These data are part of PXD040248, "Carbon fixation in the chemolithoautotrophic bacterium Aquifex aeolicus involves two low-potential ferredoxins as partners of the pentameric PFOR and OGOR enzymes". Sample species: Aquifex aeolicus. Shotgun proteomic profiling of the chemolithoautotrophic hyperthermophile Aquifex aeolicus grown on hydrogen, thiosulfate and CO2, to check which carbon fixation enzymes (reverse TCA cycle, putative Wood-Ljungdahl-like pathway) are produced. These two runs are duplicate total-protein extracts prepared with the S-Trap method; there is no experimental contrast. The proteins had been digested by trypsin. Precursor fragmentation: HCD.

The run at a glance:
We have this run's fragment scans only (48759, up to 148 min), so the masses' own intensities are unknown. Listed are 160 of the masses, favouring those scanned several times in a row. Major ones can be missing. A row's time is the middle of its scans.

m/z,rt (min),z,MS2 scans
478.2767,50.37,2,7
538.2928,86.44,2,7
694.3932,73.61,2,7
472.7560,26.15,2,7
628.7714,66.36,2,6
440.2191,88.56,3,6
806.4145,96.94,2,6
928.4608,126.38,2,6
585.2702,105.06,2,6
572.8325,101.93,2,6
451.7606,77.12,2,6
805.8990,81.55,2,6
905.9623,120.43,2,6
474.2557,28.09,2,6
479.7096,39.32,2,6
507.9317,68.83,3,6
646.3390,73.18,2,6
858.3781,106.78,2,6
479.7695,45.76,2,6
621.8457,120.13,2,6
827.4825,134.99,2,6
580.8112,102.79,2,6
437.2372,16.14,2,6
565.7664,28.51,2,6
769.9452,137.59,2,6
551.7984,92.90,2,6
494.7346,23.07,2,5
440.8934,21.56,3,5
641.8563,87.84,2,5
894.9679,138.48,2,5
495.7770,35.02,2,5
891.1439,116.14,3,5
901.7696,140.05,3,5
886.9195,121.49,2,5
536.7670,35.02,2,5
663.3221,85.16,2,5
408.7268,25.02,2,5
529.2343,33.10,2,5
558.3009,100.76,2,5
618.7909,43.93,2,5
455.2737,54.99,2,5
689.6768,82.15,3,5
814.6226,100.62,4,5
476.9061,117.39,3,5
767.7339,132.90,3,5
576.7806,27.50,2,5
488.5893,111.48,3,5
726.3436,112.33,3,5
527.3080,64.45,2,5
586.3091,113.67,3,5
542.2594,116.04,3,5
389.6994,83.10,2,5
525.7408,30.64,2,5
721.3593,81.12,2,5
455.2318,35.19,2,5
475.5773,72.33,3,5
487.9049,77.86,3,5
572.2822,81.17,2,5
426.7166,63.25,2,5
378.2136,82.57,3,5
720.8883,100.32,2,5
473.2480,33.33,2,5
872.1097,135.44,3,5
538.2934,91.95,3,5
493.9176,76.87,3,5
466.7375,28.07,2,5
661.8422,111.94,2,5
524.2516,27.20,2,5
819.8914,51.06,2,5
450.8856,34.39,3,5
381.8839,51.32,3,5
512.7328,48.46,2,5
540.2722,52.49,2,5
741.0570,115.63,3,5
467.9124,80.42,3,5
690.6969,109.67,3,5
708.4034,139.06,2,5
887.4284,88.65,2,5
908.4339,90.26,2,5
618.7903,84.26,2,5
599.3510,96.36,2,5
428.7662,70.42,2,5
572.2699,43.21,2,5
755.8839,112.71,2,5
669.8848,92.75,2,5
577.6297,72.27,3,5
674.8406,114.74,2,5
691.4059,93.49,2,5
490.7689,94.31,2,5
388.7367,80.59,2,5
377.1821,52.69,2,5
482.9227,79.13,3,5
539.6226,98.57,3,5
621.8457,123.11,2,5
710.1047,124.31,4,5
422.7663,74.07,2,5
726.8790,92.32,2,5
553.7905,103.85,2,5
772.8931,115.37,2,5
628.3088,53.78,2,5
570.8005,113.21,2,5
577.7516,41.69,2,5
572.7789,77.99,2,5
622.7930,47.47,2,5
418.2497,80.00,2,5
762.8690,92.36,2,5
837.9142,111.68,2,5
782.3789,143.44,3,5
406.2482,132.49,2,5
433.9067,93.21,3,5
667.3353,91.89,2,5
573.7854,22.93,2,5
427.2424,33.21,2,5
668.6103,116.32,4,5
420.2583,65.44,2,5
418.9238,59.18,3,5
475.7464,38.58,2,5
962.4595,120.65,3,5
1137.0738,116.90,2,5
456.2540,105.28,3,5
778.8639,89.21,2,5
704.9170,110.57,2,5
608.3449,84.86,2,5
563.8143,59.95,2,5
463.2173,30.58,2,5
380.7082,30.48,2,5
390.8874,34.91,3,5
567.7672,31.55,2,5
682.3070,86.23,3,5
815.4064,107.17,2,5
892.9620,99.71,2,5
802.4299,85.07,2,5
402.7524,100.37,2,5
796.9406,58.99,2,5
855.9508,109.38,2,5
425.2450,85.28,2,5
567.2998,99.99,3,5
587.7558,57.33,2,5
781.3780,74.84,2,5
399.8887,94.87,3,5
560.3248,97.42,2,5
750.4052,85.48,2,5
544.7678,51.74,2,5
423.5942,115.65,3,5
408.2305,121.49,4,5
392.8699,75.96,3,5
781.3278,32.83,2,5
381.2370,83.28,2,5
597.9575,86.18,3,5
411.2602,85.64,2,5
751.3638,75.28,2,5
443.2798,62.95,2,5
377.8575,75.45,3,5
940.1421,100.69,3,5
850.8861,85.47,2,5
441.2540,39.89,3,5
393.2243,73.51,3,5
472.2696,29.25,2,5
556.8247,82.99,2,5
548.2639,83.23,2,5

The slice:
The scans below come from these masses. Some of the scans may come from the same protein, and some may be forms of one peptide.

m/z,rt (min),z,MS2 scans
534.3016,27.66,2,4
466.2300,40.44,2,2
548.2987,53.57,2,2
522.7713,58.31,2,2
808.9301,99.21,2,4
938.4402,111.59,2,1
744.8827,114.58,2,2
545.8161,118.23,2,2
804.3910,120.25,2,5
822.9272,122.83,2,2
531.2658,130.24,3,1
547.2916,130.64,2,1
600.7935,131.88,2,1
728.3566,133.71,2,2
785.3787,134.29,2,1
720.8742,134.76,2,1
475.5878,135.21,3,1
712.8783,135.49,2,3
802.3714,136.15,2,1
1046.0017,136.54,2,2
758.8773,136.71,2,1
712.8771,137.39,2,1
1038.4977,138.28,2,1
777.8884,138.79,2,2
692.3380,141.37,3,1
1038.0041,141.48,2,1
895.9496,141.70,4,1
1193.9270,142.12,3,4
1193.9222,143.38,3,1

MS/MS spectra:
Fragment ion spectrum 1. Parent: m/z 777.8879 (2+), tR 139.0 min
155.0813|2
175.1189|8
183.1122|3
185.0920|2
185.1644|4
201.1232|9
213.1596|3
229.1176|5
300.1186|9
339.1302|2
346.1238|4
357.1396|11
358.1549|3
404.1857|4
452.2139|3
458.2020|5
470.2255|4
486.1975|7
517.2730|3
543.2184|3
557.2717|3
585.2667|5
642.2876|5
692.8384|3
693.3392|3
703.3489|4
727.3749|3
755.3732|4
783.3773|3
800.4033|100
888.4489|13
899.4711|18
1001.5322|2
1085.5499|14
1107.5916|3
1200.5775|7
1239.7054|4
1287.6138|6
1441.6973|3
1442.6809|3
Explained peaks:
- 800.4033: y6
- 899.4711: y7
- 1085.5499: y8
- 357.1396: GPSD internal
- 300.1186: PSD internal
- 175.1189: y1
- 486.1975: PSDW internal
- 1200.5775: y9
- 1287.6138: y10
- 585.2667: PSDWV internal
- 755.3732: b7
- 470.2255: b5
- 404.1857: y3
- 703.3489: y5
- 783.3773: y6-NH3
- 452.2139: b5-H2O
- 1441.6973: y12
- 693.3392: y11^2+ M+1
- 692.8384: y11^2+
- 727.3749: a7
- 517.2730: y4
- 185.0920: PS internal
- 155.0813: GP internal
Peptide candidates:
1. IGPSDWVPWLNDR: confident, 99%
From: Myo-inositol-1-phosphate synthase GAPDH-like domain-containing protein (aq_1763, O67641)

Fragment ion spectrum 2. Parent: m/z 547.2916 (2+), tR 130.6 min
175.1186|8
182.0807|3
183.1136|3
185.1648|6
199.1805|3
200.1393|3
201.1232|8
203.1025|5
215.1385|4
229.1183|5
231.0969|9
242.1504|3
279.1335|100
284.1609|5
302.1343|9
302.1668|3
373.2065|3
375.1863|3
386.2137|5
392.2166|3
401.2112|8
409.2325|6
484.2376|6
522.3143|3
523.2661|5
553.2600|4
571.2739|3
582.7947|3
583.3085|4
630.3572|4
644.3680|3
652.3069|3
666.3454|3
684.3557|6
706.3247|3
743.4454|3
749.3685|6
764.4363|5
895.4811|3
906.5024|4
Explained peaks:
- 279.1335: y2
- 302.1343: b3
- 231.0969: b2
- 201.1232: VT internal
- 684.3557: b7-H2O
- 484.2376: b5-H2O
- 203.1025: a2
- 571.2739: b6-H2O
- 182.0807: y1
- 183.1136: VT-H2O internal
- 392.2166: y3
Peptide candidates:
1. TEAVTSLLPY: confident, 99%
From: Myo-inositol-1-phosphate synthase GAPDH-like domain-containing protein (aq_1763, O67641)

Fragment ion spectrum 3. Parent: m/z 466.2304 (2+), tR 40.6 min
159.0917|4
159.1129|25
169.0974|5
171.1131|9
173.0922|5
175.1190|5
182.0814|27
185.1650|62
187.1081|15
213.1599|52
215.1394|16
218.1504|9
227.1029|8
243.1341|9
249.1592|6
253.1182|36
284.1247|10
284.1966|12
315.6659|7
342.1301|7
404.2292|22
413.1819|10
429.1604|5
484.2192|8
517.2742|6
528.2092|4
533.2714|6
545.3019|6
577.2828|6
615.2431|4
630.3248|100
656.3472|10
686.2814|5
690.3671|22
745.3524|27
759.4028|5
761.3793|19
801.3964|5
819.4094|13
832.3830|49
Explained peaks:
- 630.3248: y5
- 832.3830: y7
- 745.3524: y6
- 159.1129: a2
- 404.2292: y3
- 187.1081: b2
- 413.1819: PEW internal
- 284.1247: b3-H2O
- 218.1504: y2
- 227.1029: PE internal
- 484.2192: PEWA internal
- 315.6659: y5^2+
- 342.1301: DPE internal
- 533.2714: y4
- 429.1604: SDPE internal
- 169.0974: b2-H2O
- 159.0917: imm W
- 528.2092: DPEW internal
Peptide candidates:
1. VSDPEWAK: confident, 99%
From: Myo-inositol-1-phosphate synthase GAPDH-like domain-containing protein (aq_1763, O67641)

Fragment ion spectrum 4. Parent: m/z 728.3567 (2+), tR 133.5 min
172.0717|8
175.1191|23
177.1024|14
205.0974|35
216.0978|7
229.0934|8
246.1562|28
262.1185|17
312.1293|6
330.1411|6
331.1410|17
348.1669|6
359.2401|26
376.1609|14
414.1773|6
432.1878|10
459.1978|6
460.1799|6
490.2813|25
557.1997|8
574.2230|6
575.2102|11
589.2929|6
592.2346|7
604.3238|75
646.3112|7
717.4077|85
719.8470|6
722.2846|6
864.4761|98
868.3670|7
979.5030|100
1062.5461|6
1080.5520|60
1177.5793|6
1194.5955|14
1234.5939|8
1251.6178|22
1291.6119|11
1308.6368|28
Explained peaks:
- 979.5030: y8
- 864.4761: y7
- 717.4077: y6
- 604.3238: y5
- 1080.5520: y9
- 205.0974: b2
- 246.1562: y2
- 1308.6368: y12
- 359.2401: y3
- 490.2813: y4
- 175.1191: y1
- 1251.6178: y11
- 262.1185: b3
- 376.1609: b4
- 177.1024: a2
- 1194.5955: y10
- 1291.6119: y12-NH3
- 575.2102: b6-NH3
- 229.0934: GGN internal
- 1234.5939: y11-NH3
- 172.0717: GN internal
- 216.0978: NT internal
- 646.3112: y12-NH3^2+
- 592.2346: b6
- 1062.5461: y9-H2O
- 459.1978: b5-H2O
- 460.1799: b5-NH3
- 719.8470: parent-NH3^2+
- 589.2929: y10-NH3^2+
- 348.1669: a4
- 722.2846: b7-NH3
- 330.1411: GGNT internal
- 574.2230: b6-H2O
Peptide candidates:
1. FGGNTDFLNMLAR: confident, 99%
From: Myo-inositol-1-phosphate synthase GAPDH-like domain-containing protein (aq_1763, O67641)

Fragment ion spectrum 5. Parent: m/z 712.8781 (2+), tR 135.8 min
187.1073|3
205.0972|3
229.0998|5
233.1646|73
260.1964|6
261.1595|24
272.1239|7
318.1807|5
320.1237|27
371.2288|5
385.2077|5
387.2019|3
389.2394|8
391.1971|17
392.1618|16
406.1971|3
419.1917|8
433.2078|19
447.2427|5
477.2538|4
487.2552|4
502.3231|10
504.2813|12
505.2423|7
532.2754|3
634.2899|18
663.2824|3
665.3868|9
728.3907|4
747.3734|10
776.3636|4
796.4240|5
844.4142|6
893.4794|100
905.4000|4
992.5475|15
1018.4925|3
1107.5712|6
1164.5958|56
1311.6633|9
Explained peaks:
- 893.4794: y7
- 233.1646: a2
- 1164.5958: y10
- 320.1237: FGD internal
- 261.1595: b2
- 433.2078: b4
- 634.2899: PMYIE internal
- 392.1618: PMY internal
- 992.5475: y8
- 504.2813: a5
- 502.3231: y4
- 747.3734: PMYIEL internal
- 665.3868: y5
- 1311.6633: y11
- 389.2394: y3
- 419.1917: FGDV internal
- 272.1239: GDV internal
- 1107.5712: y9
- 260.1964: y2
- 229.0998: PM internal
- 318.1807: b3
- 371.2288: y3-H2O
- 796.4240: y6
- 447.2427: y7^2+
- 406.1971: YIE internal
- 532.2754: b5
- 205.0972: FG internal
Peptide candidates:
1. LFGDVPMYIELK: confident, 99%
From: Myo-inositol-1-phosphate synthase GAPDH-like domain-containing protein (aq_1763, O67641)

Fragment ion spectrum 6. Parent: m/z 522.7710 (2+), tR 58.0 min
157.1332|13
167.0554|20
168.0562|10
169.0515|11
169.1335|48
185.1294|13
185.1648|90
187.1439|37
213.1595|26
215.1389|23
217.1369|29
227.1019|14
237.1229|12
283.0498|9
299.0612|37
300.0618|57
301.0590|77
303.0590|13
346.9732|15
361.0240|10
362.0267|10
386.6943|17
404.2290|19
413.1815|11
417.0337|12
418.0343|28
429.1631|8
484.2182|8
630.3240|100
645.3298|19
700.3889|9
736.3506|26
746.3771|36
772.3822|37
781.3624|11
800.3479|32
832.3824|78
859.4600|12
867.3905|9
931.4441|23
Relative to scan 3, this peptide measures about 113.08 Da heavier. Shared peaks include scan 3's y3, y5 and y7.
Explained peaks:
- 630.3240: y5
- 185.1648: a2
- 832.3824: y7
- 213.1595: b2
- 931.4441: y8
- 404.2290: y3
- 413.1815: PEW internal
- 429.1631: SDPE internal
- 484.2182: PEWA internal
Peptide candidates:
1. IVSDPEWAK: confident, 98%
From: Myo-inositol-1-phosphate synthase GAPDH-like domain-containing protein (aq_1763, O67641)

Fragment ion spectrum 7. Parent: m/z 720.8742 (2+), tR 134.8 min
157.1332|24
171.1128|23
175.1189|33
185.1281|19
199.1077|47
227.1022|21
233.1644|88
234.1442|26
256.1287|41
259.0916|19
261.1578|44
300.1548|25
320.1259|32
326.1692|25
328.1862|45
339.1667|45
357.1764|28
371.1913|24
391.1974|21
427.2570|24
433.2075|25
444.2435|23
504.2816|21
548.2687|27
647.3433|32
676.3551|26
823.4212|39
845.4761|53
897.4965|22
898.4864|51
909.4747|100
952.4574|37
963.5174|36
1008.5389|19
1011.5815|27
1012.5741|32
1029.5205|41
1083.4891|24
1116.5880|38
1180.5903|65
Against scan 5, this peptide measures about 15.99 Da heavier. The peaks in common include that scan's b2 and b4. Shifted by that mass: scan 5's y7 to 909.4747, y8 to 1008.5389, y10 to 1180.5903.
Explained peaks:
- 909.4747: y7
- 233.1644: a2
- 1180.5903: y10
- 845.4761: y7-CH4SO
- 261.1578: b2
- 1116.5880: y10-CH4SO
- 320.1259: FGD internal
- 433.2075: b4
- 1008.5389: y8
Peptide candidates:
1. LFGDVPM(+15.99)YIELK: probable, 90%
From: Myo-inositol-1-phosphate synthase GAPDH-like domain-containing protein (aq_1763, O67641)

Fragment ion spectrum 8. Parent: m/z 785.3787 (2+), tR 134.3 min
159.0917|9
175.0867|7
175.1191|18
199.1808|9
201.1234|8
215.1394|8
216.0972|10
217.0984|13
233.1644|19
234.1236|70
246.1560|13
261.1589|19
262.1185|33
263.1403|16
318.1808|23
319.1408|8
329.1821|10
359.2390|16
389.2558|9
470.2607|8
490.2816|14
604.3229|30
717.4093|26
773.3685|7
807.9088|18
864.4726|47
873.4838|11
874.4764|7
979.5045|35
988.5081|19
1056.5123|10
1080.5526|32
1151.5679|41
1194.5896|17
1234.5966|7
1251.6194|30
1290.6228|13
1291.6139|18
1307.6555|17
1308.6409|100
Compared with scan 4, the neutral mass is about 114.04 Da heavier. Shared peaks include that scan's y5, y6, y7, y8, y9, y10, y11 and y12. Shifted by that mass: that scan's b2 to 319.1408 (b3 here).
Explained peaks:
- 1308.6409: y12
- 234.1236: a2
- 864.4726: y7
- 979.5045: y8
- 262.1185: b2
- 1080.5526: y9
- 604.3229: y5
- 1251.6194: y11
- 717.4093: y6
- 261.1589: FL internal
- 233.1644: FL-CO internal
- 175.1191: y1
- 1291.6139: y12-NH3
- 1194.5896: y10
- 359.2390: y3
- 490.2816: y4
- 246.1560: y2
- 1290.6228: y12-H2O
- 216.0972: NT internal
- 319.1408: b3
- 1234.5966: y11-NH3
Peptide candidates:
1. NFGGNTDFLNMLAR: confident, 99%
From: Myo-inositol-1-phosphate synthase GAPDH-like domain-containing protein (aq_1763, O67641)

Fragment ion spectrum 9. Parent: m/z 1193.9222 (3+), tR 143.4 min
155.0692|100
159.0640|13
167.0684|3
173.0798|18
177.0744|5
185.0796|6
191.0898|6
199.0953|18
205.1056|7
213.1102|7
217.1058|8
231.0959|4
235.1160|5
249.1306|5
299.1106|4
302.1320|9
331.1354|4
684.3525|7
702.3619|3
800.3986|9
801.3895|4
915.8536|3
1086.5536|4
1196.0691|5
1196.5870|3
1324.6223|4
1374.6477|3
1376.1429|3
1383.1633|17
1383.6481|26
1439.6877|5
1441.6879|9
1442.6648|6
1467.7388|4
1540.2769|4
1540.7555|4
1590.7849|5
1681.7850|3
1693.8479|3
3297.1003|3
Explained peaks:
- 1383.1633: y23^2+
- 1441.6879: y12
- 800.3986: y6
- 302.1320: b3
- 684.3525: b7-H2O
- 1439.6877: y24^2+
- 231.0959: b2
- 702.3619: b7
- 1374.6477: y23-NH3^2+
Peptide candidates:
1. TEAVTSLLPYDLGWENVHIGPSDWVPWLNDR: possible, 60%
2. another sequence or form: possible, 40%
From: Myo-inositol-1-phosphate synthase GAPDH-like domain-containing protein (aq_1763, O67641), if the peptide is right

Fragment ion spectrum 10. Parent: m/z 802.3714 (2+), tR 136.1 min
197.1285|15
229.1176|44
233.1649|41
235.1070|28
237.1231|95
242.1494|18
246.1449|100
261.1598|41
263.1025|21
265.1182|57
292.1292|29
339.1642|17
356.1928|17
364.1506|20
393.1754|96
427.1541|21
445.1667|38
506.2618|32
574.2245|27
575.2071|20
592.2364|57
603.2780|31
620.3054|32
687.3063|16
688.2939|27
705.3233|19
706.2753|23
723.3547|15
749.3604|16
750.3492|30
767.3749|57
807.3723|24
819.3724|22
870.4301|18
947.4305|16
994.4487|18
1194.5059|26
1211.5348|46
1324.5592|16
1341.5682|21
Explained peaks:
- 246.1449: y2
- 393.1754: b3
- 237.1231: a2
- 265.1182: b2
- 767.3749: b6
- 1211.5348: b11
- 229.1176: y2-NH3
- 261.1598: FL internal
- 233.1649: FL-CO internal
- 620.3054: b5
- 506.2618: b4
- 603.2780: b5-NH3
- 750.3492: b6-NH3
- 292.1292: YQ internal
- 235.1070: DF-CO internal
- 1194.5059: b11-NH3
- 807.3723: b7-NH3
- 819.3724: y8-H2O
- 1341.5682: b12-NH3
- 263.1025: DF internal
- 364.1506: TDF internal
- 705.3233: y6-H2O
- 242.1494: QL internal
- 356.1928: QLN internal
- 749.3604: b6-H2O
Peptide candidates:
1. TYQLNFGGNTDFLN: confident, 99%
From: Myo-inositol-1-phosphate synthase GAPDH-like domain-containing protein (aq_1763, O67641)

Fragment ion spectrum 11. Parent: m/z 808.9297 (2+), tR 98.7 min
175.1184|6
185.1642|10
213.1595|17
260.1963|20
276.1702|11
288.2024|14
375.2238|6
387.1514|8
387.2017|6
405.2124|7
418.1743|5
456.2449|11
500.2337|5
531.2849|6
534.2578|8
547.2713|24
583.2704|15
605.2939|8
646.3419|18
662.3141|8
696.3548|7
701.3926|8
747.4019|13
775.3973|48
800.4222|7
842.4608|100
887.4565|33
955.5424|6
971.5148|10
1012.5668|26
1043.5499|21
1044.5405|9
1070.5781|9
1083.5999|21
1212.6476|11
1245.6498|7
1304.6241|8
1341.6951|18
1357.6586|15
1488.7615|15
Explained peaks:
- 842.4608: y8
- 775.3973: b7
- 1012.5668: y10
- 547.2713: y5
- 1083.5999: y11
- 260.1963: y2
- 1341.6951: y13
- 646.3419: y6
- 583.2704: PVVGDD internal
- 1357.6586: b13
- 1488.7615: y14
- 747.4019: a7
- 1212.6476: y12
- 276.1702: b2
- 971.5148: b9
- 1070.5781: b10
- 662.3141: b6
- 605.2939: b5
- 387.1514: EEAG internal
- 534.2578: b4
- 800.4222: parent-NH3^2+
- 405.2124: b3
- 955.5424: y9
- 387.2017: b3-H2O
- 375.2238: y3
Peptide candidates:
1. KFEEAGIPVVGDDIK: confident, 99%
From: Myo-inositol-1-phosphate synthase GAPDH-like domain-containing protein (aq_1763, O67641)

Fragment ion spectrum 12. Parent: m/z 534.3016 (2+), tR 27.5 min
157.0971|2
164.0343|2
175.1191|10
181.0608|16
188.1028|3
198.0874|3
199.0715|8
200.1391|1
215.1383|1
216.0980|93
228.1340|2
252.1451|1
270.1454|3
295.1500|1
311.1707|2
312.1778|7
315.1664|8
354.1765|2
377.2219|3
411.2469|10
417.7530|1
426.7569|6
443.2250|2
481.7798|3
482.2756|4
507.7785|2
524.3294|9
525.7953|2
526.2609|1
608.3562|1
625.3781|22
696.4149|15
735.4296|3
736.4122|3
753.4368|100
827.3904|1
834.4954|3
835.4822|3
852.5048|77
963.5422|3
Explained peaks:
- 753.4368: y7
- 216.0980: b2
- 852.5048: y8
- 625.3781: y5
- 696.4149: y6
- 411.2469: y3
- 175.1191: y1
- 524.3294: y4
- 315.1664: b3
- 199.0715: b2-NH3
- 312.1778: y2
- 426.7569: y8^2+
- 482.2756: y9-NH3^2+
- 377.2219: y7^2+
- 736.4122: y7-NH3
- 735.4296: y7-H2O
- 481.7798: y9-H2O^2+
- 188.1028: a2
- 963.5422: y9-NH3
- 834.4954: y8-H2O
- 198.0874: b2-H2O
- 835.4822: y8-NH3
- 228.1340: QV internal
- 354.1765: b4-H2O
- 157.0971: VG internal
- 443.2250: b5
- 200.1391: QV-CO internal
- 417.7530: y8-H2O^2+
- 295.1500: y2-NH3
- 215.1383: TI internal
- 608.3562: y5-NH3
- 526.2609: b6-H2O
Peptide candidates:
1. SQVGATIVHR: confident, 99%
From: Myo-inositol-1-phosphate synthase GAPDH-like domain-containing protein (aq_1763, O67641)

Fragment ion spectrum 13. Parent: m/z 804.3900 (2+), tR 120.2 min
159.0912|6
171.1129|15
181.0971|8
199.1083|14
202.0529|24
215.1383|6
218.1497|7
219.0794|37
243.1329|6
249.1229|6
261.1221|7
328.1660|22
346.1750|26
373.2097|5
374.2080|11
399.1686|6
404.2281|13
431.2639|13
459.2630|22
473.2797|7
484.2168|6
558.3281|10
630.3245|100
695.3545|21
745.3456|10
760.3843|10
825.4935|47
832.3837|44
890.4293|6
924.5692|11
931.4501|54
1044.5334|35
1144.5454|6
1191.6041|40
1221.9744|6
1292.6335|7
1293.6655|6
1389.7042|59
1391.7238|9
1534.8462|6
Relative to scan 6, the neutral mass is about 563.24 Da heavier. The peaks in common include that scan's y3, y5, y7 and y8.
Explained peaks:
- 630.3245: y5
- 1389.7042: y12
- 931.4501: y8
- 832.3837: y7
- 1191.6041: y10
- 219.0794: b2
- 1044.5334: y9
- 346.1750: PTF internal
- 459.2630: PTFI internal
- 328.1660: PTF-H2O internal
- 695.3545: y12^2+
- 171.1129: PT-CO internal
- 199.1083: PT internal
- 404.2281: y3
- 558.3281: PTFIV internal
- 745.3456: y6
- 181.0971: PT-H2O internal
- 218.1497: y2
- 159.0912: imm W
- 399.1686: b4-H2O
- 484.2168: PEWA internal
- 249.1229: TF internal
Peptide candidates:
1. AM(+15.99)PTFIVSDPEWAK: confident, 99%
From: Myo-inositol-1-phosphate synthase GAPDH-like domain-containing protein (aq_1763, O67641)

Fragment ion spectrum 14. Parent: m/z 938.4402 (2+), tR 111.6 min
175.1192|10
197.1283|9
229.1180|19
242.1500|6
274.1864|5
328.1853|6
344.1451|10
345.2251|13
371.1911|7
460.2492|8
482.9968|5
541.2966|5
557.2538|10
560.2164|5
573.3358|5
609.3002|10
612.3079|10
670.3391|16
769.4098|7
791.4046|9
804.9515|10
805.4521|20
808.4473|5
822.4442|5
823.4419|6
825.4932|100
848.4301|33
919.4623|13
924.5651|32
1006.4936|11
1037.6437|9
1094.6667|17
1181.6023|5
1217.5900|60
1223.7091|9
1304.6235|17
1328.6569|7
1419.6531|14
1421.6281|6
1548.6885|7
Explained peaks:
- 1217.5900: y12
- 848.4301: y8
- 229.1180: b2
- 1304.6235: y13
- 1419.6531: y14
- 919.4623: y9
- 345.2251: y3
- 1006.4936: y10
- 344.1451: DVE internal
- 175.1192: y1
- 609.3002: y12^2+
- 791.4046: y7
- 460.2492: y4
- 1548.6885: y15
- 328.1853: b3
- 573.3358: y5
- 274.1864: y2
Peptide candidates:
1. LDVEDSPNSAGSMIDAVR: confident, 99%
From: Myo-inositol-1-phosphate synthase GAPDH-like domain-containing protein (aq_1763, O67641)

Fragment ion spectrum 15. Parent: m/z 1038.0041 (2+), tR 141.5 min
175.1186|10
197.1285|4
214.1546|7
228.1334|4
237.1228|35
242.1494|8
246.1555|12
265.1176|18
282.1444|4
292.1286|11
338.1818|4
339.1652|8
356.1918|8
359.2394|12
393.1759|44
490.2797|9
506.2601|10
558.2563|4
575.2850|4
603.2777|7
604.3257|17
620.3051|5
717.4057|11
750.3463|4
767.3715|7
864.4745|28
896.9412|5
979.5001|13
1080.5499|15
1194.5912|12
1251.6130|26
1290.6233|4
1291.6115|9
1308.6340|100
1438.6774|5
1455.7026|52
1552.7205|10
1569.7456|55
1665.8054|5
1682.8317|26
Against scan 10, this peptide measures about 471.27 Da heavier. Recurring here: that scan's b2, b3, b4, b5 and b6. Moved by the same mass: that scan's y2 to 717.4057 (y6 here).
Explained peaks:
- 1308.6340: y12
- 1569.7456: y14
- 1455.7026: y13
- 393.1759: b3
- 237.1228: a2
- 864.4745: y7
- 1251.6130: y11
- 1682.8317: y15
- 265.1176: b2
- 604.3257: y5
- 1080.5499: y9
- 979.5001: y8
- 246.1555: y2
- 1194.5912: y10
- 359.2394: y3
- 717.4057: y6
- 292.1286: YQ internal
- 506.2601: b4
- 175.1186: y1
- 1552.7205: y14-NH3
- 1291.6115: y12-NH3
- 490.2797: y4
- 242.1494: QL internal
- 356.1918: QLN internal
- 767.3715: b6
- 603.2777: b5-NH3
- 214.1546: QL-CO internal
- 1665.8054: y15-NH3
- 896.9412: y16-H2O^2+
- 1438.6774: y13-NH3
- 620.3051: b5
- 228.1334: LN internal
- 750.3463: b6-NH3
- 1290.6233: y12-H2O
Peptide candidates:
1. TYQLNFGGNTDFLNMLAR: confident, 99%
From: Myo-inositol-1-phosphate synthase GAPDH-like domain-containing protein (aq_1763, O67641)

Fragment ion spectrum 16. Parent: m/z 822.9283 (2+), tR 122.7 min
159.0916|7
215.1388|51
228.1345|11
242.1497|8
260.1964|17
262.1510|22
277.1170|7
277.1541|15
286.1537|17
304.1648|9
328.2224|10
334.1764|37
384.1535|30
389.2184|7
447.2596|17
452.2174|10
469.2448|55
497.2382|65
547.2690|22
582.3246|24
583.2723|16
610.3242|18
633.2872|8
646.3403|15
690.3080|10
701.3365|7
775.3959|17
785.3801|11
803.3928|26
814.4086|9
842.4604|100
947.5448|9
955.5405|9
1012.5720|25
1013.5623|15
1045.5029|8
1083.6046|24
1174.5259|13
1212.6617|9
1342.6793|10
Relative to scan 11, this peptide measures about 28.00 Da heavier. Recurring here: scan 11's y2, y5, y6, y8, y9, y10 and y11. Moved by the same mass: that scan's b2 to 304.1648, b5 to 633.2872, b6 to 690.3080, b7 to 803.3928.
Explained peaks:
- 842.4604: y8
- 803.3928: b7
- 1012.5720: y10
- 1083.6046: y11
- 547.2690: y5
- 775.3959: a7
- 260.1964: y2
- 286.1537: b2-H2O
- 583.2723: PVVGDD internal
- 646.3403: y6
- 785.3801: b7-H2O
- 690.3080: b6
- 304.1648: b2
- 955.5405: y9
- 814.4086: parent-NH3^2+
- 242.1497: AGI internal
- 633.2872: b5
Peptide candidates:
1. (+27.99)-KFEEAGIPVVGDDIK: probable, 85%
2. another sequence or form: unlikely, 15%
From: Myo-inositol-1-phosphate synthase GAPDH-like domain-containing protein (aq_1763, O67641)

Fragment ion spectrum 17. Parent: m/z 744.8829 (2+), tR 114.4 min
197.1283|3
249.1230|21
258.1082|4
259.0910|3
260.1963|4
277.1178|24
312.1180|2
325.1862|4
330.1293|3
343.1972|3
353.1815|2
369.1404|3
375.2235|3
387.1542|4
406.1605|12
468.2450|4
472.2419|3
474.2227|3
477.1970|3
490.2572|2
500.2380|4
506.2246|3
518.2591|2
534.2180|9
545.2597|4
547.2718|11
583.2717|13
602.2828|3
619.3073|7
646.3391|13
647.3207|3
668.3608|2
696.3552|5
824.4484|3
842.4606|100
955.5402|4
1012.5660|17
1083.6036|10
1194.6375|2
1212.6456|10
Compared with scan 11, this peptide measures about 128.09 Da lighter. Shared peaks include that scan's y3, y5, y6, y8, y9, y10, y11 and y12. Shifted by that mass: scan 11's b3 to 277.1178 (b2 here), b4 to 406.1605 (b3 here), b5 to 477.1970 (b4 here), b6 to 534.2180 (b5 here).
Explained peaks:
- 842.4606: y8
- 277.1178: b2
- 249.1230: a2
- 1012.5660: y10
- 583.2717: PVVGDD internal
- 646.3391: y6
- 406.1605: b3
- 547.2718: y5
- 1083.6036: y11
- 1212.6456: y12
- 534.2180: b5
- 955.5402: y9
- 258.1082: EAG internal
- 468.2450: PVVGD internal
- 260.1963: y2
- 259.0910: EE internal
- 330.1293: EEA internal
- 824.4484: y8-H2O
- 472.2419: y4-H2O
- 197.1283: PV internal
- 477.1970: b4
- 506.2246: a5
- 375.2235: y3
- 312.1180: EEA-H2O internal
- 1194.6375: y12-H2O
Peptide candidates:
1. FEEAGIPVVGDDIK: confident, 99%
From: Myo-inositol-1-phosphate synthase GAPDH-like domain-containing protein (aq_1763, O67641)

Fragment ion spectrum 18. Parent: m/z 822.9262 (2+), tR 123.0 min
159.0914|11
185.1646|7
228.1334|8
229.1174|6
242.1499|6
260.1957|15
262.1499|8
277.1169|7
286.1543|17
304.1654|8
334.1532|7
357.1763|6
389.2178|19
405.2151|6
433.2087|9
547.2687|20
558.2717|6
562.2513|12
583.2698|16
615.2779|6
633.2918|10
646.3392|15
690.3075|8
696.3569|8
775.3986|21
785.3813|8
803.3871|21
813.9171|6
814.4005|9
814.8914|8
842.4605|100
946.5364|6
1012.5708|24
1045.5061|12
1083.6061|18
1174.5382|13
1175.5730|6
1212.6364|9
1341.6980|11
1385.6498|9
The same precursor as scan 16 and at about the same time. Recurring here: scan 16's b6, b7, y2, y5, y6, y8, y10 and y11.
Explained peaks:
- 842.4605: y8
- 1012.5708: y10
- 775.3986: a7
- 803.3871: b7
- 547.2687: y5
- 1083.6061: y11
- 286.1543: b2-H2O
- 583.2698: PVVGDD internal
- 260.1957: y2
- 646.3392: y6
- 562.2513: b4
- 1341.6980: y13
- 633.2918: b5
- 1212.6364: y12
- 814.4005: parent-NH3^2+
- 433.2087: b3
- 1385.6498: b13
- 785.3813: b7-H2O
- 690.3075: b6
- 304.1654: b2
- 277.1169: FE internal
- 615.2779: b5-H2O
- 813.9171: parent-H2O^2+
- 405.2151: a3
- 229.1174: DI internal
- 242.1499: AGI internal
Peptide candidates:
1. (+27.99)-KFEEAGIPVVGDDIK: probable, 90%
From: Myo-inositol-1-phosphate synthase GAPDH-like domain-containing protein (aq_1763, O67641)

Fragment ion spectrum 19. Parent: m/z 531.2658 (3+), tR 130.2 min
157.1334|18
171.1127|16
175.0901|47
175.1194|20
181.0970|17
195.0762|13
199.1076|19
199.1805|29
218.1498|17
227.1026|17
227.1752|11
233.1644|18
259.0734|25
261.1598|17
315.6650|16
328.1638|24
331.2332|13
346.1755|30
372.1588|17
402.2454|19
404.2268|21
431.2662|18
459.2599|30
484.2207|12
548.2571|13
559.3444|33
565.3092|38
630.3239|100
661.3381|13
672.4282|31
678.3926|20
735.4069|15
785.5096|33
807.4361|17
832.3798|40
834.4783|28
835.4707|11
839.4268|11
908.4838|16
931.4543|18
Compared with scan 13, the neutral mass is about 15.99 Da lighter. Recurring here: that scan's y2, y3, y5, y7 and y8.
Explained peaks:
- 630.3239: y5
- 175.0901: a2
- 832.3798: y7
- 459.2599: PTFI internal
- 346.1755: PTF internal
- 328.1638: PTF-H2O internal
- 404.2268: y3
- 931.4543: y8
- 218.1498: y2
- 315.6650: y5^2+
- 661.3381: b6
- 548.2571: b5
- 484.2207: PEWA internal
Peptide candidates:
1. AMPTFIVSDPEWAK: probable, 90%
From: Myo-inositol-1-phosphate synthase GAPDH-like domain-containing protein (aq_1763, O67641)

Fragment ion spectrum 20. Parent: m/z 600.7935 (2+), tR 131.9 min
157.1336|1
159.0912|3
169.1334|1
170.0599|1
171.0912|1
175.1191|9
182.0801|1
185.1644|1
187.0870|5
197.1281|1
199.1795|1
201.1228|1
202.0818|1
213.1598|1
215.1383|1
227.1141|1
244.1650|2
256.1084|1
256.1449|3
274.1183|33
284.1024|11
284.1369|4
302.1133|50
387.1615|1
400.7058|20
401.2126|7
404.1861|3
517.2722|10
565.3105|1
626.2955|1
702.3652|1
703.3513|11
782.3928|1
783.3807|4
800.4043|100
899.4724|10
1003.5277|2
Compared with scan 1, this peptide measures about 354.19 Da lighter. Shared peaks include that scan's y1, y3, y4, y5, y6 and y7.
Explained peaks:
- 800.4043: y6
- 302.1133: b2
- 274.1183: a2
- 400.7058: y6^2+
- 284.1024: b2-H2O
- 703.3513: y5
- 517.2722: y4
- 899.4724: y7
- 175.1191: y1
- 284.1369: PW internal
- 783.3807: y6-NH3
- 256.1449: PW-CO internal
- 159.0912: imm W
- 404.1861: y3
- 626.2955: PWLND internal
- 169.1334: VP-CO internal
- 197.1281: VP internal
- 782.3928: y6-H2O
- 387.1615: y3-NH3
Peptide candidates:
1. DWVPWLNDR: confident, 99%
From: Myo-inositol-1-phosphate synthase GAPDH-like domain-containing protein (aq_1763, O67641)

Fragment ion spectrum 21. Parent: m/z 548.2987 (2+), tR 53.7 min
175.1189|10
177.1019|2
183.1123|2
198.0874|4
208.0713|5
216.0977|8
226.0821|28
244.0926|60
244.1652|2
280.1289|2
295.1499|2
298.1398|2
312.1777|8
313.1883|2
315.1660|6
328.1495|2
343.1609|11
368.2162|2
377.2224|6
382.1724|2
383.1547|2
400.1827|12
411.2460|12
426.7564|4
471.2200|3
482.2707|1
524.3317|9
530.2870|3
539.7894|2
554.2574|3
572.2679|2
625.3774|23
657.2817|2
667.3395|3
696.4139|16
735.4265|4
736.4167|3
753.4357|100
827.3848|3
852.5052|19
Relative to scan 12, this peptide measures about 27.99 Da heavier. Shared peaks include that scan's y3, y4, y5, y6, y7, y7^2+, y8 and y8^2+. Shifted by that mass: that scan's b2 to 244.0926, b3 to 343.1609, b5 to 471.2200.
Explained peaks:
- 753.4357: y7
- 244.0926: b2
- 226.0821: b2-H2O
- 625.3774: y5
- 852.5052: y8
- 696.4139: y6
- 411.2460: y3
- 400.1827: b4
- 343.1609: b3
- 175.1189: y1
- 524.3317: y4
- 312.1777: y2
- 216.0977: a2
- 377.2224: y7^2+
- 315.1660: a3
- 735.4265: y7-H2O
- 426.7564: y8^2+
- 736.4167: y7-NH3
- 554.2574: b6-H2O
- 471.2200: b5
- 667.3395: b7-H2O
- 382.1724: b4-H2O
- 383.1547: b4-NH3
- 295.1499: y2-NH3
- 572.2679: b6
- 368.2162: y7-H2O^2+
- 539.7894: parent-NH3^2+
- 482.2707: y9-NH3^2+
Peptide candidates:
1. (+27.99)-SQVGATIVHR: probable, 90%
From: Myo-inositol-1-phosphate synthase GAPDH-like domain-containing protein (aq_1763, O67641)

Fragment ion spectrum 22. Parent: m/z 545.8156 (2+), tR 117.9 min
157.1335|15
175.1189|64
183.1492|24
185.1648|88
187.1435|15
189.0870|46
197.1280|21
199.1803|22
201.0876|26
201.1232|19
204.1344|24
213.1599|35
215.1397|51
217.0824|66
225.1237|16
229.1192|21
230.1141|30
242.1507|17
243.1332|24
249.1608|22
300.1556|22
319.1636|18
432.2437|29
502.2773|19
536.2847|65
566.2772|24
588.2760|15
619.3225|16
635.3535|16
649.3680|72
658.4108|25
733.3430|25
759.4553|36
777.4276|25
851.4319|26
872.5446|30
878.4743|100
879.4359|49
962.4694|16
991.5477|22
Explained peaks:
- 878.4743: y7
- 185.1648: a2
- 649.3680: y5
- 536.2847: y4
- 175.1189: y1
- 213.1599: b2
- 777.4276: y6
Peptide candidates:
1. VLTQLFVDR: confident, 99%
From: Myo-inositol-1-phosphate synthase GAPDH-like domain-containing protein (aq_1763, O67641)

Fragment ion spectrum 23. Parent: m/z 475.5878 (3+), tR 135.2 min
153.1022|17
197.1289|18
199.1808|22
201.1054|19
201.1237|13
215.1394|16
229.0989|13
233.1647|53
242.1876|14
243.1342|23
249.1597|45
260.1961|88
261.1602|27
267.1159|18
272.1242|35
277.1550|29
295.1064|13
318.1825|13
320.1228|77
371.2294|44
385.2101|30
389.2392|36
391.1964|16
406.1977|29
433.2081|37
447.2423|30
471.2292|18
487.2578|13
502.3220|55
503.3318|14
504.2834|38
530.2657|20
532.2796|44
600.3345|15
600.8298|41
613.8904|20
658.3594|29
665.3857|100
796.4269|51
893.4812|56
Same neutral mass as scan 5, in a different charge state. Recurring here: scan 5's b5, y2, y3, y4, y5, y6, y7 and y7^2+.
Explained peaks:
- 665.3857: y5
- 260.1961: y2
- 320.1228: FGD internal
- 893.4812: y7
- 502.3220: y4
- 233.1647: a2
- 796.4269: y6
- 249.1597: YI-CO internal
- 371.2294: y3-H2O
- 532.2796: b5
- 504.2834: a5
- 433.2081: b4
- 389.2392: y3
- 272.1242: GDV internal
- 447.2423: y7^2+
- 277.1550: YI internal
- 406.1977: YIE internal
- 261.1602: b2
- 243.1342: IE internal
- 201.1054: PM-CO internal
- 197.1289: VP internal
- 215.1394: IE-CO internal
- 242.1876: y2-H2O
- 318.1825: b3
- 229.0989: PM internal
Peptide candidates:
1. LFGDVPMYIELK: confident, 99%
From: Myo-inositol-1-phosphate synthase GAPDH-like domain-containing protein (aq_1763, O67641)

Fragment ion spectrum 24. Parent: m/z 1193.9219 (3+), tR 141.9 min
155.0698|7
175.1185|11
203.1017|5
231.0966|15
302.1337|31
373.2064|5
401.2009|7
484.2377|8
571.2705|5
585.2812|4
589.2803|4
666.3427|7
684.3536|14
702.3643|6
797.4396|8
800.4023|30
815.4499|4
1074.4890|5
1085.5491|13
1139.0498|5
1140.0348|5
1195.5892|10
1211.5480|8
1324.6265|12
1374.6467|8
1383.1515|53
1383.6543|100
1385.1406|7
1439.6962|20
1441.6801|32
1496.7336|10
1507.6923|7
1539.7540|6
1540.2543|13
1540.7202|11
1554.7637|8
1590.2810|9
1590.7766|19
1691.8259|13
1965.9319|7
Against scan 1, this peptide measures about 2024.98 Da heavier. Shared peaks include scan 1's y1, y6, y8 and y12.
Explained peaks:
- 1383.6543: y23^2+ M+1
- 1383.1515: y23^2+
- 1441.6801: y12
- 302.1337: b3
- 800.4023: y6
- 1439.6962: y24^2+
- 1590.7766: y27^2+ M+1
- 231.0966: b2
- 684.3536: b7-H2O
- 1540.2543: y26^2+ M+1
- 1085.5491: y8
- 1691.8259: y14
- 175.1185: y1
- 1195.5892: y20^2+
- 1590.2810: y27^2+
- 484.2377: b5-H2O
- 797.4396: b8-H2O
- 1374.6467: y23-NH3^2+
- 1554.7637: y13
- 401.2009: b4
- 702.3643: b7
- 1539.7540: y26^2+
- 571.2705: b6-H2O
- 373.2064: a4
- 203.1017: a2
- 1139.0498: y19^2+
- 815.4499: b8
- 589.2803: b6
Peptide candidates:
1. TEAVTSLLPYDLGWENVHIGPSDWVPWLNDR: confident, 99%
From: Myo-inositol-1-phosphate synthase GAPDH-like domain-containing protein (aq_1763, O67641)

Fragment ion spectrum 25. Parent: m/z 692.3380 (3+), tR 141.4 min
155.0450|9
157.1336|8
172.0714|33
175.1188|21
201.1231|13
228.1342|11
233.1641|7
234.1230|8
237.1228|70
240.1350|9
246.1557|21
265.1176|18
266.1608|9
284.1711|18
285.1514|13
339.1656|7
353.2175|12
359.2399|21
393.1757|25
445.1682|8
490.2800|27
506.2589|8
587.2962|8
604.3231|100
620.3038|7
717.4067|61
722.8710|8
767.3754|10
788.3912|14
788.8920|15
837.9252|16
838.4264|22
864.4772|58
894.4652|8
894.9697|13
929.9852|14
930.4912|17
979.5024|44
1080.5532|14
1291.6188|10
The same neutral mass as scan 15, at another charge and at about the same time. The peaks in common include that scan's y2, y3, y4, y5, y6, y7, y8 and y9.
Explained peaks:
- 604.3231: y5
- 237.1228: a2
- 717.4067: y6
- 864.4772: y7
- 979.5024: y8
- 172.0714: GN internal
- 490.2800: y4
- 393.1757: b3
- 246.1557: y2
- 359.2399: y3
- 175.1188: y1
- 265.1176: b2
- 1080.5532: y9
- 228.1342: LN internal
- 767.3754: b6
- 1291.6188: y12-NH3
- 587.2962: y5-NH3
- 506.2589: b4
- 620.3038: b5
Peptide candidates:
1. TYQLNFGGNTDFLNMLAR: confident, 99%
From: Myo-inositol-1-phosphate synthase GAPDH-like domain-containing protein (aq_1763, O67641)

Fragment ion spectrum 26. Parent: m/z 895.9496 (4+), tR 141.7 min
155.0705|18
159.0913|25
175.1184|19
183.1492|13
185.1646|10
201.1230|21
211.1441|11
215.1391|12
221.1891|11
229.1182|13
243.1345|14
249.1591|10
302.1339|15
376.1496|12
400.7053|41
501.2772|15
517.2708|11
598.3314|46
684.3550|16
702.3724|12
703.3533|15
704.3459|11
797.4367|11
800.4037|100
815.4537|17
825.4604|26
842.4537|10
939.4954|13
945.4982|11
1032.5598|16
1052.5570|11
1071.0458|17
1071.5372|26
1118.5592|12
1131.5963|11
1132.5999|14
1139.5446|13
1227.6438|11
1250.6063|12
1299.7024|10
Explained peaks:
- 800.4037: y6
- 400.7053: y6^2+
- 159.0913: imm W
- 175.1184: y1
- 815.4537: b8
- 684.3550: b7-H2O
- 703.3533: y5
- 302.1339: b3
- 376.1496: PYD internal
- 702.3724: b7
- 797.4367: b8-H2O
- 517.2708: y4
Peptide candidates:
1. TEAVTSLLPYDLGWENVHIGPSDWVPWLNDR picked at isotope +1: possible, 50%
2. TEAVTSLLPYDLGWEN(+0.98)VHIGPSDWVPWLNDR: unlikely, 10%
3. another sequence or form: possible, 40%
The 1 Da shift has two readings: isotope or deamidation.
From: Myo-inositol-1-phosphate synthase GAPDH-like domain-containing protein (aq_1763, O67641), if the peptide is right

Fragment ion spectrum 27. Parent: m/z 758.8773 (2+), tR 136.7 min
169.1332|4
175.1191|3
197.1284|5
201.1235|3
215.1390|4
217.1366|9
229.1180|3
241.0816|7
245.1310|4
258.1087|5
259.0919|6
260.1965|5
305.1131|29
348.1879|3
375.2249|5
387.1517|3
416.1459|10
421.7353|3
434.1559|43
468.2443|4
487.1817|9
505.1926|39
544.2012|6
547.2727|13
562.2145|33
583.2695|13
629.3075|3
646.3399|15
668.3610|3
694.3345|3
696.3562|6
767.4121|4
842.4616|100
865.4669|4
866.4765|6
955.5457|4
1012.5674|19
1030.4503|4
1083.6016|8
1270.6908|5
Relative to scan 17, this peptide measures about 27.99 Da heavier. Shared peaks include that scan's y2, y3, y5, y6, y8, y9, y10 and y11. Moved by the same mass: that scan's b2 to 305.1131, b3 to 434.1559, b4 to 505.1926, b5 to 562.2145.
Explained peaks:
- 842.4616: y8
- 434.1559: b3
- 505.1926: b4
- 562.2145: b5
- 305.1131: b2
- 1012.5674: y10
- 646.3399: y6
- 583.2695: PVVGDD internal
- 547.2727: y5
- 416.1459: b3-H2O
- 487.1817: b4-H2O
- 1083.6016: y11
- 241.0816: EE-H2O internal
- 259.0919: EE internal
- 544.2012: b5-H2O
- 197.1284: PV internal
- 260.1965: y2
- 258.1087: EAG internal
- 375.2249: y3
- 955.5457: y9
- 169.1332: PV-CO internal
- 468.2443: PVVGD internal
- 201.1235: DI-CO internal
- 629.3075: y6-NH3
- 229.1180: DI internal
- 421.7353: y8^2+
- 387.1517: EEAG internal
Peptide candidates:
1. (+27.99)-FEEAGIPVVGDDIK: probable, 90%
From: Myo-inositol-1-phosphate synthase GAPDH-like domain-containing protein (aq_1763, O67641)

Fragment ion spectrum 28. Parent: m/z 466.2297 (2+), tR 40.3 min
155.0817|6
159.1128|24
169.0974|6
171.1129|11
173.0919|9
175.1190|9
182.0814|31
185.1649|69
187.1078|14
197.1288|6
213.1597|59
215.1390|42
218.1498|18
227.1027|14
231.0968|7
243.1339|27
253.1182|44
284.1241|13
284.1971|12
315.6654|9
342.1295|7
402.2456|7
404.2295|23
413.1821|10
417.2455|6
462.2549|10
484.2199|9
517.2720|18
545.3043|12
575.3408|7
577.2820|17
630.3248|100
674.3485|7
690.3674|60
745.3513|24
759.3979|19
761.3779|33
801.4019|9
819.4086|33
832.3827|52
Same precursor as scan 3 and at about the same time. Recurring here: scan 3's b2, y2, y3, y5, y5^2+, y6 and y7.
Explained peaks:
- 630.3248: y5
- 832.3827: y7
- 159.1128: a2
- 745.3513: y6
- 404.2295: y3
- 218.1498: y2
- 187.1078: b2
- 284.1241: b3-H2O
- 413.1821: PEW internal
- 484.2199: PEWA internal
- 315.6654: y5^2+
- 342.1295: DPE internal
- 169.0974: b2-H2O
Peptide candidates:
1. VSDPEWAK: confident, 99%
From: Myo-inositol-1-phosphate synthase GAPDH-like domain-containing protein (aq_1763, O67641)

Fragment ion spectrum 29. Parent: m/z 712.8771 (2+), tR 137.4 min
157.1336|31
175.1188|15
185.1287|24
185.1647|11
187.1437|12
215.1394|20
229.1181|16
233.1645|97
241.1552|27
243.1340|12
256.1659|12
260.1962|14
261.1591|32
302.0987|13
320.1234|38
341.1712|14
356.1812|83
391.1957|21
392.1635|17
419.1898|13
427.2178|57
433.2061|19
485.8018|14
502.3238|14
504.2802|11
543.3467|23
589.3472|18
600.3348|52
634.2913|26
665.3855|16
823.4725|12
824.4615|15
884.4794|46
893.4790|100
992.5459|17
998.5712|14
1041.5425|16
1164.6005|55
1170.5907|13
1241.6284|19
The same neutral mass as scan 23, at another charge, but 2 min later. The peaks in common include scan 23's b2, b4, y2, y4, y5 and y7.
Explained peaks:
- 893.4790: y7
- 233.1645: a2
- 1164.6005: y10
- 320.1234: FGD internal
- 261.1591: b2
- 634.2913: PMYIE internal
- 433.2061: b4
- 392.1635: PMY internal
- 992.5459: y8
- 665.3855: y5
- 502.3238: y4
- 260.1962: y2
- 419.1898: FGDV internal
Peptide candidates:
1. LFGDVPMYIELK: confident, 99%
From: Myo-inositol-1-phosphate synthase GAPDH-like domain-containing protein (aq_1763, O67641)

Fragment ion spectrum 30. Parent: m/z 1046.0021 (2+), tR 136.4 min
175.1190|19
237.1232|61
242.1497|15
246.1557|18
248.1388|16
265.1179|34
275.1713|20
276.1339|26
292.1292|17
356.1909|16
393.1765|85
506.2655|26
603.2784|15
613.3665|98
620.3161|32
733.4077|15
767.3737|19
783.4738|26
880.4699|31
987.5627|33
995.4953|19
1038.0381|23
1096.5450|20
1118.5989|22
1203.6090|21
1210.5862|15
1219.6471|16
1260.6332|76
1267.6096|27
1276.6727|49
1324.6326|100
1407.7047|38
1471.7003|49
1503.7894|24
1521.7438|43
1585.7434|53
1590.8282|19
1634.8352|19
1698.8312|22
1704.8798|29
Compared with scan 15, the neutral mass is about 16.00 Da heavier. Shared peaks include scan 15's b2, b3, b4, b6, y1 and y2. Shifted by that mass: scan 15's y6 to 733.4077, y7 to 880.4699, y8 to 995.4953, y9 to 1096.5450, y10 to 1210.5862.
Explained peaks:
- 1324.6326: y12
- 393.1765: b3
- 1260.6332: y12-CH4SO
- 237.1232: a2
- 1585.7434: b14
- 1471.7003: b13
- 1521.7438: y14-CH4SO
- 1407.7047: y13-CH4SO
- 265.1179: b2
- 880.4699: y7
- 1267.6096: y11
- 506.2655: b4
- 1698.8312: y15
- 1203.6090: y11-CH4SO
- 1096.5450: y9
- 1634.8352: y15-CH4SO
- 995.4953: y8
- 175.1190: y1
- 767.3737: b6
- 246.1557: y2
- 292.1292: YQ internal
- 356.1909: QLN internal
- 603.2784: b5-NH3
- 733.4077: y6
- 1210.5862: y10
- 242.1497: QL internal
Peptide candidates:
1. TYQLNFGGNTDFLNM(+15.99)LAR: confident, 99%
From: Myo-inositol-1-phosphate synthase GAPDH-like domain-containing protein (aq_1763, O67641)

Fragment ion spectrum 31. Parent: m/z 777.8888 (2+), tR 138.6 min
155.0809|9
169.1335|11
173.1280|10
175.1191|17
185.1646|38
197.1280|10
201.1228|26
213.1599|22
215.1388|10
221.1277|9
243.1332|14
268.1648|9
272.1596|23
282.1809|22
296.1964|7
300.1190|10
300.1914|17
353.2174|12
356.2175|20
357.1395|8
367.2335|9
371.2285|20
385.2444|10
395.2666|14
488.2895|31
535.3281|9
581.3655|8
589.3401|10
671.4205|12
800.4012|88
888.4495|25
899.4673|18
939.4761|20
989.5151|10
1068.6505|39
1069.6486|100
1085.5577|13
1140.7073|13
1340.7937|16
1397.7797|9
The same precursor as scan 1 and at about the same time. Shared peaks include scan 1's y1, y6, y7 and y8.
Explained peaks:
- 800.4012: y6
- 899.4673: y7
- 175.1191: y1
- 1085.5577: y8
- 268.1648: b3
Peptide candidates:
1. IGPSDWVPWLNDR: probable, 90%
From: Myo-inositol-1-phosphate synthase GAPDH-like domain-containing protein (aq_1763, O67641)

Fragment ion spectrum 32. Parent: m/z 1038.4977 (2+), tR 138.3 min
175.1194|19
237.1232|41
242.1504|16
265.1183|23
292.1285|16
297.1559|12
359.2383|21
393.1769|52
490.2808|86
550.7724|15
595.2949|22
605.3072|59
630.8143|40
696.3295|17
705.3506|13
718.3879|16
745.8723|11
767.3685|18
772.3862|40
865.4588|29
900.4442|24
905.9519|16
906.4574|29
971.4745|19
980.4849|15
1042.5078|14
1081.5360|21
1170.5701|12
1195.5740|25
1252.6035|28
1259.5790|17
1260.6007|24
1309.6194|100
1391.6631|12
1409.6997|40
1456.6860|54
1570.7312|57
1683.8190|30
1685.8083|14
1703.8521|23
Against scan 15, the neutral mass is about 0.99 Da heavier. Recurring here: that scan's b2, b3, b6, y1, y3 and y4. Shifted by that mass: that scan's y5 to 605.3072, y6 to 718.3879, y7 to 865.4588, y8 to 980.4849, y9 to 1081.5360.
Explained peaks:
- 1309.6194: y12
- 490.2808: y4
- 605.3072: y5
- 1570.7312: y14
- 1456.6860: y13
- 393.1769: b3
- 237.1232: a2
- 1683.8190: y15
- 865.4588: y7
- 1252.6035: y11
- 1195.5740: y10
- 265.1183: b2
- 1081.5360: y9
- 359.2383: y3
- 175.1194: y1
- 767.3685: b6
- 292.1285: YQ internal
- 242.1504: QL internal
- 718.3879: y6
- 980.4849: y8
Peptide candidates:
1. TYQLNFGGNTDFLN(+0.98)MLAR: confident, 99%
From: Myo-inositol-1-phosphate synthase GAPDH-like domain-containing protein (aq_1763, O67641)

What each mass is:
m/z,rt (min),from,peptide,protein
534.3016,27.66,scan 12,SQVGATIVHR,Myo-inositol-1-phosphate synthase GAPDH-like domain-containing protein (O67641)
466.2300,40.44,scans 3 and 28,VSDPEWAK,Myo-inositol-1-phosphate synthase GAPDH-like domain-containing protein (O67641)
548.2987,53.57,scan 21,(+27.99)-SQVGATIVHR,Myo-inositol-1-phosphate synthase GAPDH-like domain-containing protein (O67641)
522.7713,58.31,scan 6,IVSDPEWAK,Myo-inositol-1-phosphate synthase GAPDH-like domain-containing protein (O67641)
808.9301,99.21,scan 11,KFEEAGIPVVGDDIK,Myo-inositol-1-phosphate synthase GAPDH-like domain-containing protein (O67641)
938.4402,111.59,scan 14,LDVEDSPNSAGSMIDAVR,Myo-inositol-1-phosphate synthase GAPDH-like domain-containing protein (O67641)
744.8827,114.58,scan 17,FEEAGIPVVGDDIK,Myo-inositol-1-phosphate synthase GAPDH-like domain-containing protein (O67641)
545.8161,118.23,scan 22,VLTQLFVDR,Myo-inositol-1-phosphate synthase GAPDH-like domain-containing protein (O67641)
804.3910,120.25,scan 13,AM(+15.99)PTFIVSDPEWAK,Myo-inositol-1-phosphate synthase GAPDH-like domain-containing protein (O67641)
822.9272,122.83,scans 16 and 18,(+27.99)-KFEEAGIPVVGDDIK,Myo-inositol-1-phosphate synthase GAPDH-like domain-containing protein (O67641)
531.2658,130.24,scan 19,AMPTFIVSDPEWAK,Myo-inositol-1-phosphate synthase GAPDH-like domain-containing protein (O67641)
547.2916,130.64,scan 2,TEAVTSLLPY,Myo-inositol-1-phosphate synthase GAPDH-like domain-containing protein (O67641)
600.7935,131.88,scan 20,DWVPWLNDR,Myo-inositol-1-phosphate synthase GAPDH-like domain-containing protein (O67641)
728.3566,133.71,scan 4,FGGNTDFLNMLAR,Myo-inositol-1-phosphate synthase GAPDH-like domain-containing protein (O67641)
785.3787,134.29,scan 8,NFGGNTDFLNMLAR,Myo-inositol-1-phosphate synthase GAPDH-like domain-containing protein (O67641)
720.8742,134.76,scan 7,LFGDVPM(+15.99)YIELK,Myo-inositol-1-phosphate synthase GAPDH-like domain-containing protein (O67641)
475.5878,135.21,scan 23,LFGDVPMYIELK,Myo-inositol-1-phosphate synthase GAPDH-like domain-containing protein (O67641)
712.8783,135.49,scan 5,LFGDVPMYIELK,Myo-inositol-1-phosphate synthase GAPDH-like domain-containing protein (O67641)
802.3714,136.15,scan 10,TYQLNFGGNTDFLN,Myo-inositol-1-phosphate synthase GAPDH-like domain-containing protein (O67641)
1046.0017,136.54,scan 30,TYQLNFGGNTDFLNM(+15.99)LAR,Myo-inositol-1-phosphate synthase GAPDH-like domain-containing protein (O67641)
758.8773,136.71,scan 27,(+27.99)-FEEAGIPVVGDDIK,Myo-inositol-1-phosphate synthase GAPDH-like domain-containing protein (O67641)
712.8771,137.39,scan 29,LFGDVPMYIELK,Myo-inositol-1-phosphate synthase GAPDH-like domain-containing protein (O67641)
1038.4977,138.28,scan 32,TYQLNFGGNTDFLN(+0.98)MLAR,Myo-inositol-1-phosphate synthase GAPDH-like domain-containing protein (O67641)
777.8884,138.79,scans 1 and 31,IGPSDWVPWLNDR,Myo-inositol-1-phosphate synthase GAPDH-like domain-containing protein (O67641)
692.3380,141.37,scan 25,TYQLNFGGNTDFLNMLAR,Myo-inositol-1-phosphate synthase GAPDH-like domain-containing protein (O67641)
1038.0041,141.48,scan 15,TYQLNFGGNTDFLNMLAR,Myo-inositol-1-phosphate synthase GAPDH-like domain-containing protein (O67641)
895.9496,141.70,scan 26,TEAVTSLLPYDLGWENVHIGPSDWVPWLNDR picked at isotope +1 (uncertain),"Myo-inositol-1-phosphate synthase GAPDH-like domain-containing protein (O67641), if the peptide is right"
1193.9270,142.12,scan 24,TEAVTSLLPYDLGWENVHIGPSDWVPWLNDR,Myo-inositol-1-phosphate synthase GAPDH-like domain-containing protein (O67641)
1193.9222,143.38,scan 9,TEAVTSLLPYDLGWENVHIGPSDWVPWLNDR (uncertain),"Myo-inositol-1-phosphate synthase GAPDH-like domain-containing protein (O67641), if the peptide is right"

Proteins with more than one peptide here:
- Scans 1, 2, 3, 4, 5, 6, 7, 8, 10, 11, 12, 13, 14, 15, 16, 17, 18, 19, 20, 21, 22, 23, 24, 25, 27, 28, 29, 30, 31 and 32: 17 peptides of Myo-inositol-1-phosphate synthase GAPDH-like domain-containing protein (aq_1763, O67641). These scans cover residues 164-211, 218-235, 246-276 and 287-316 of its 364 residues. Scans 9 and 26 may belong here too.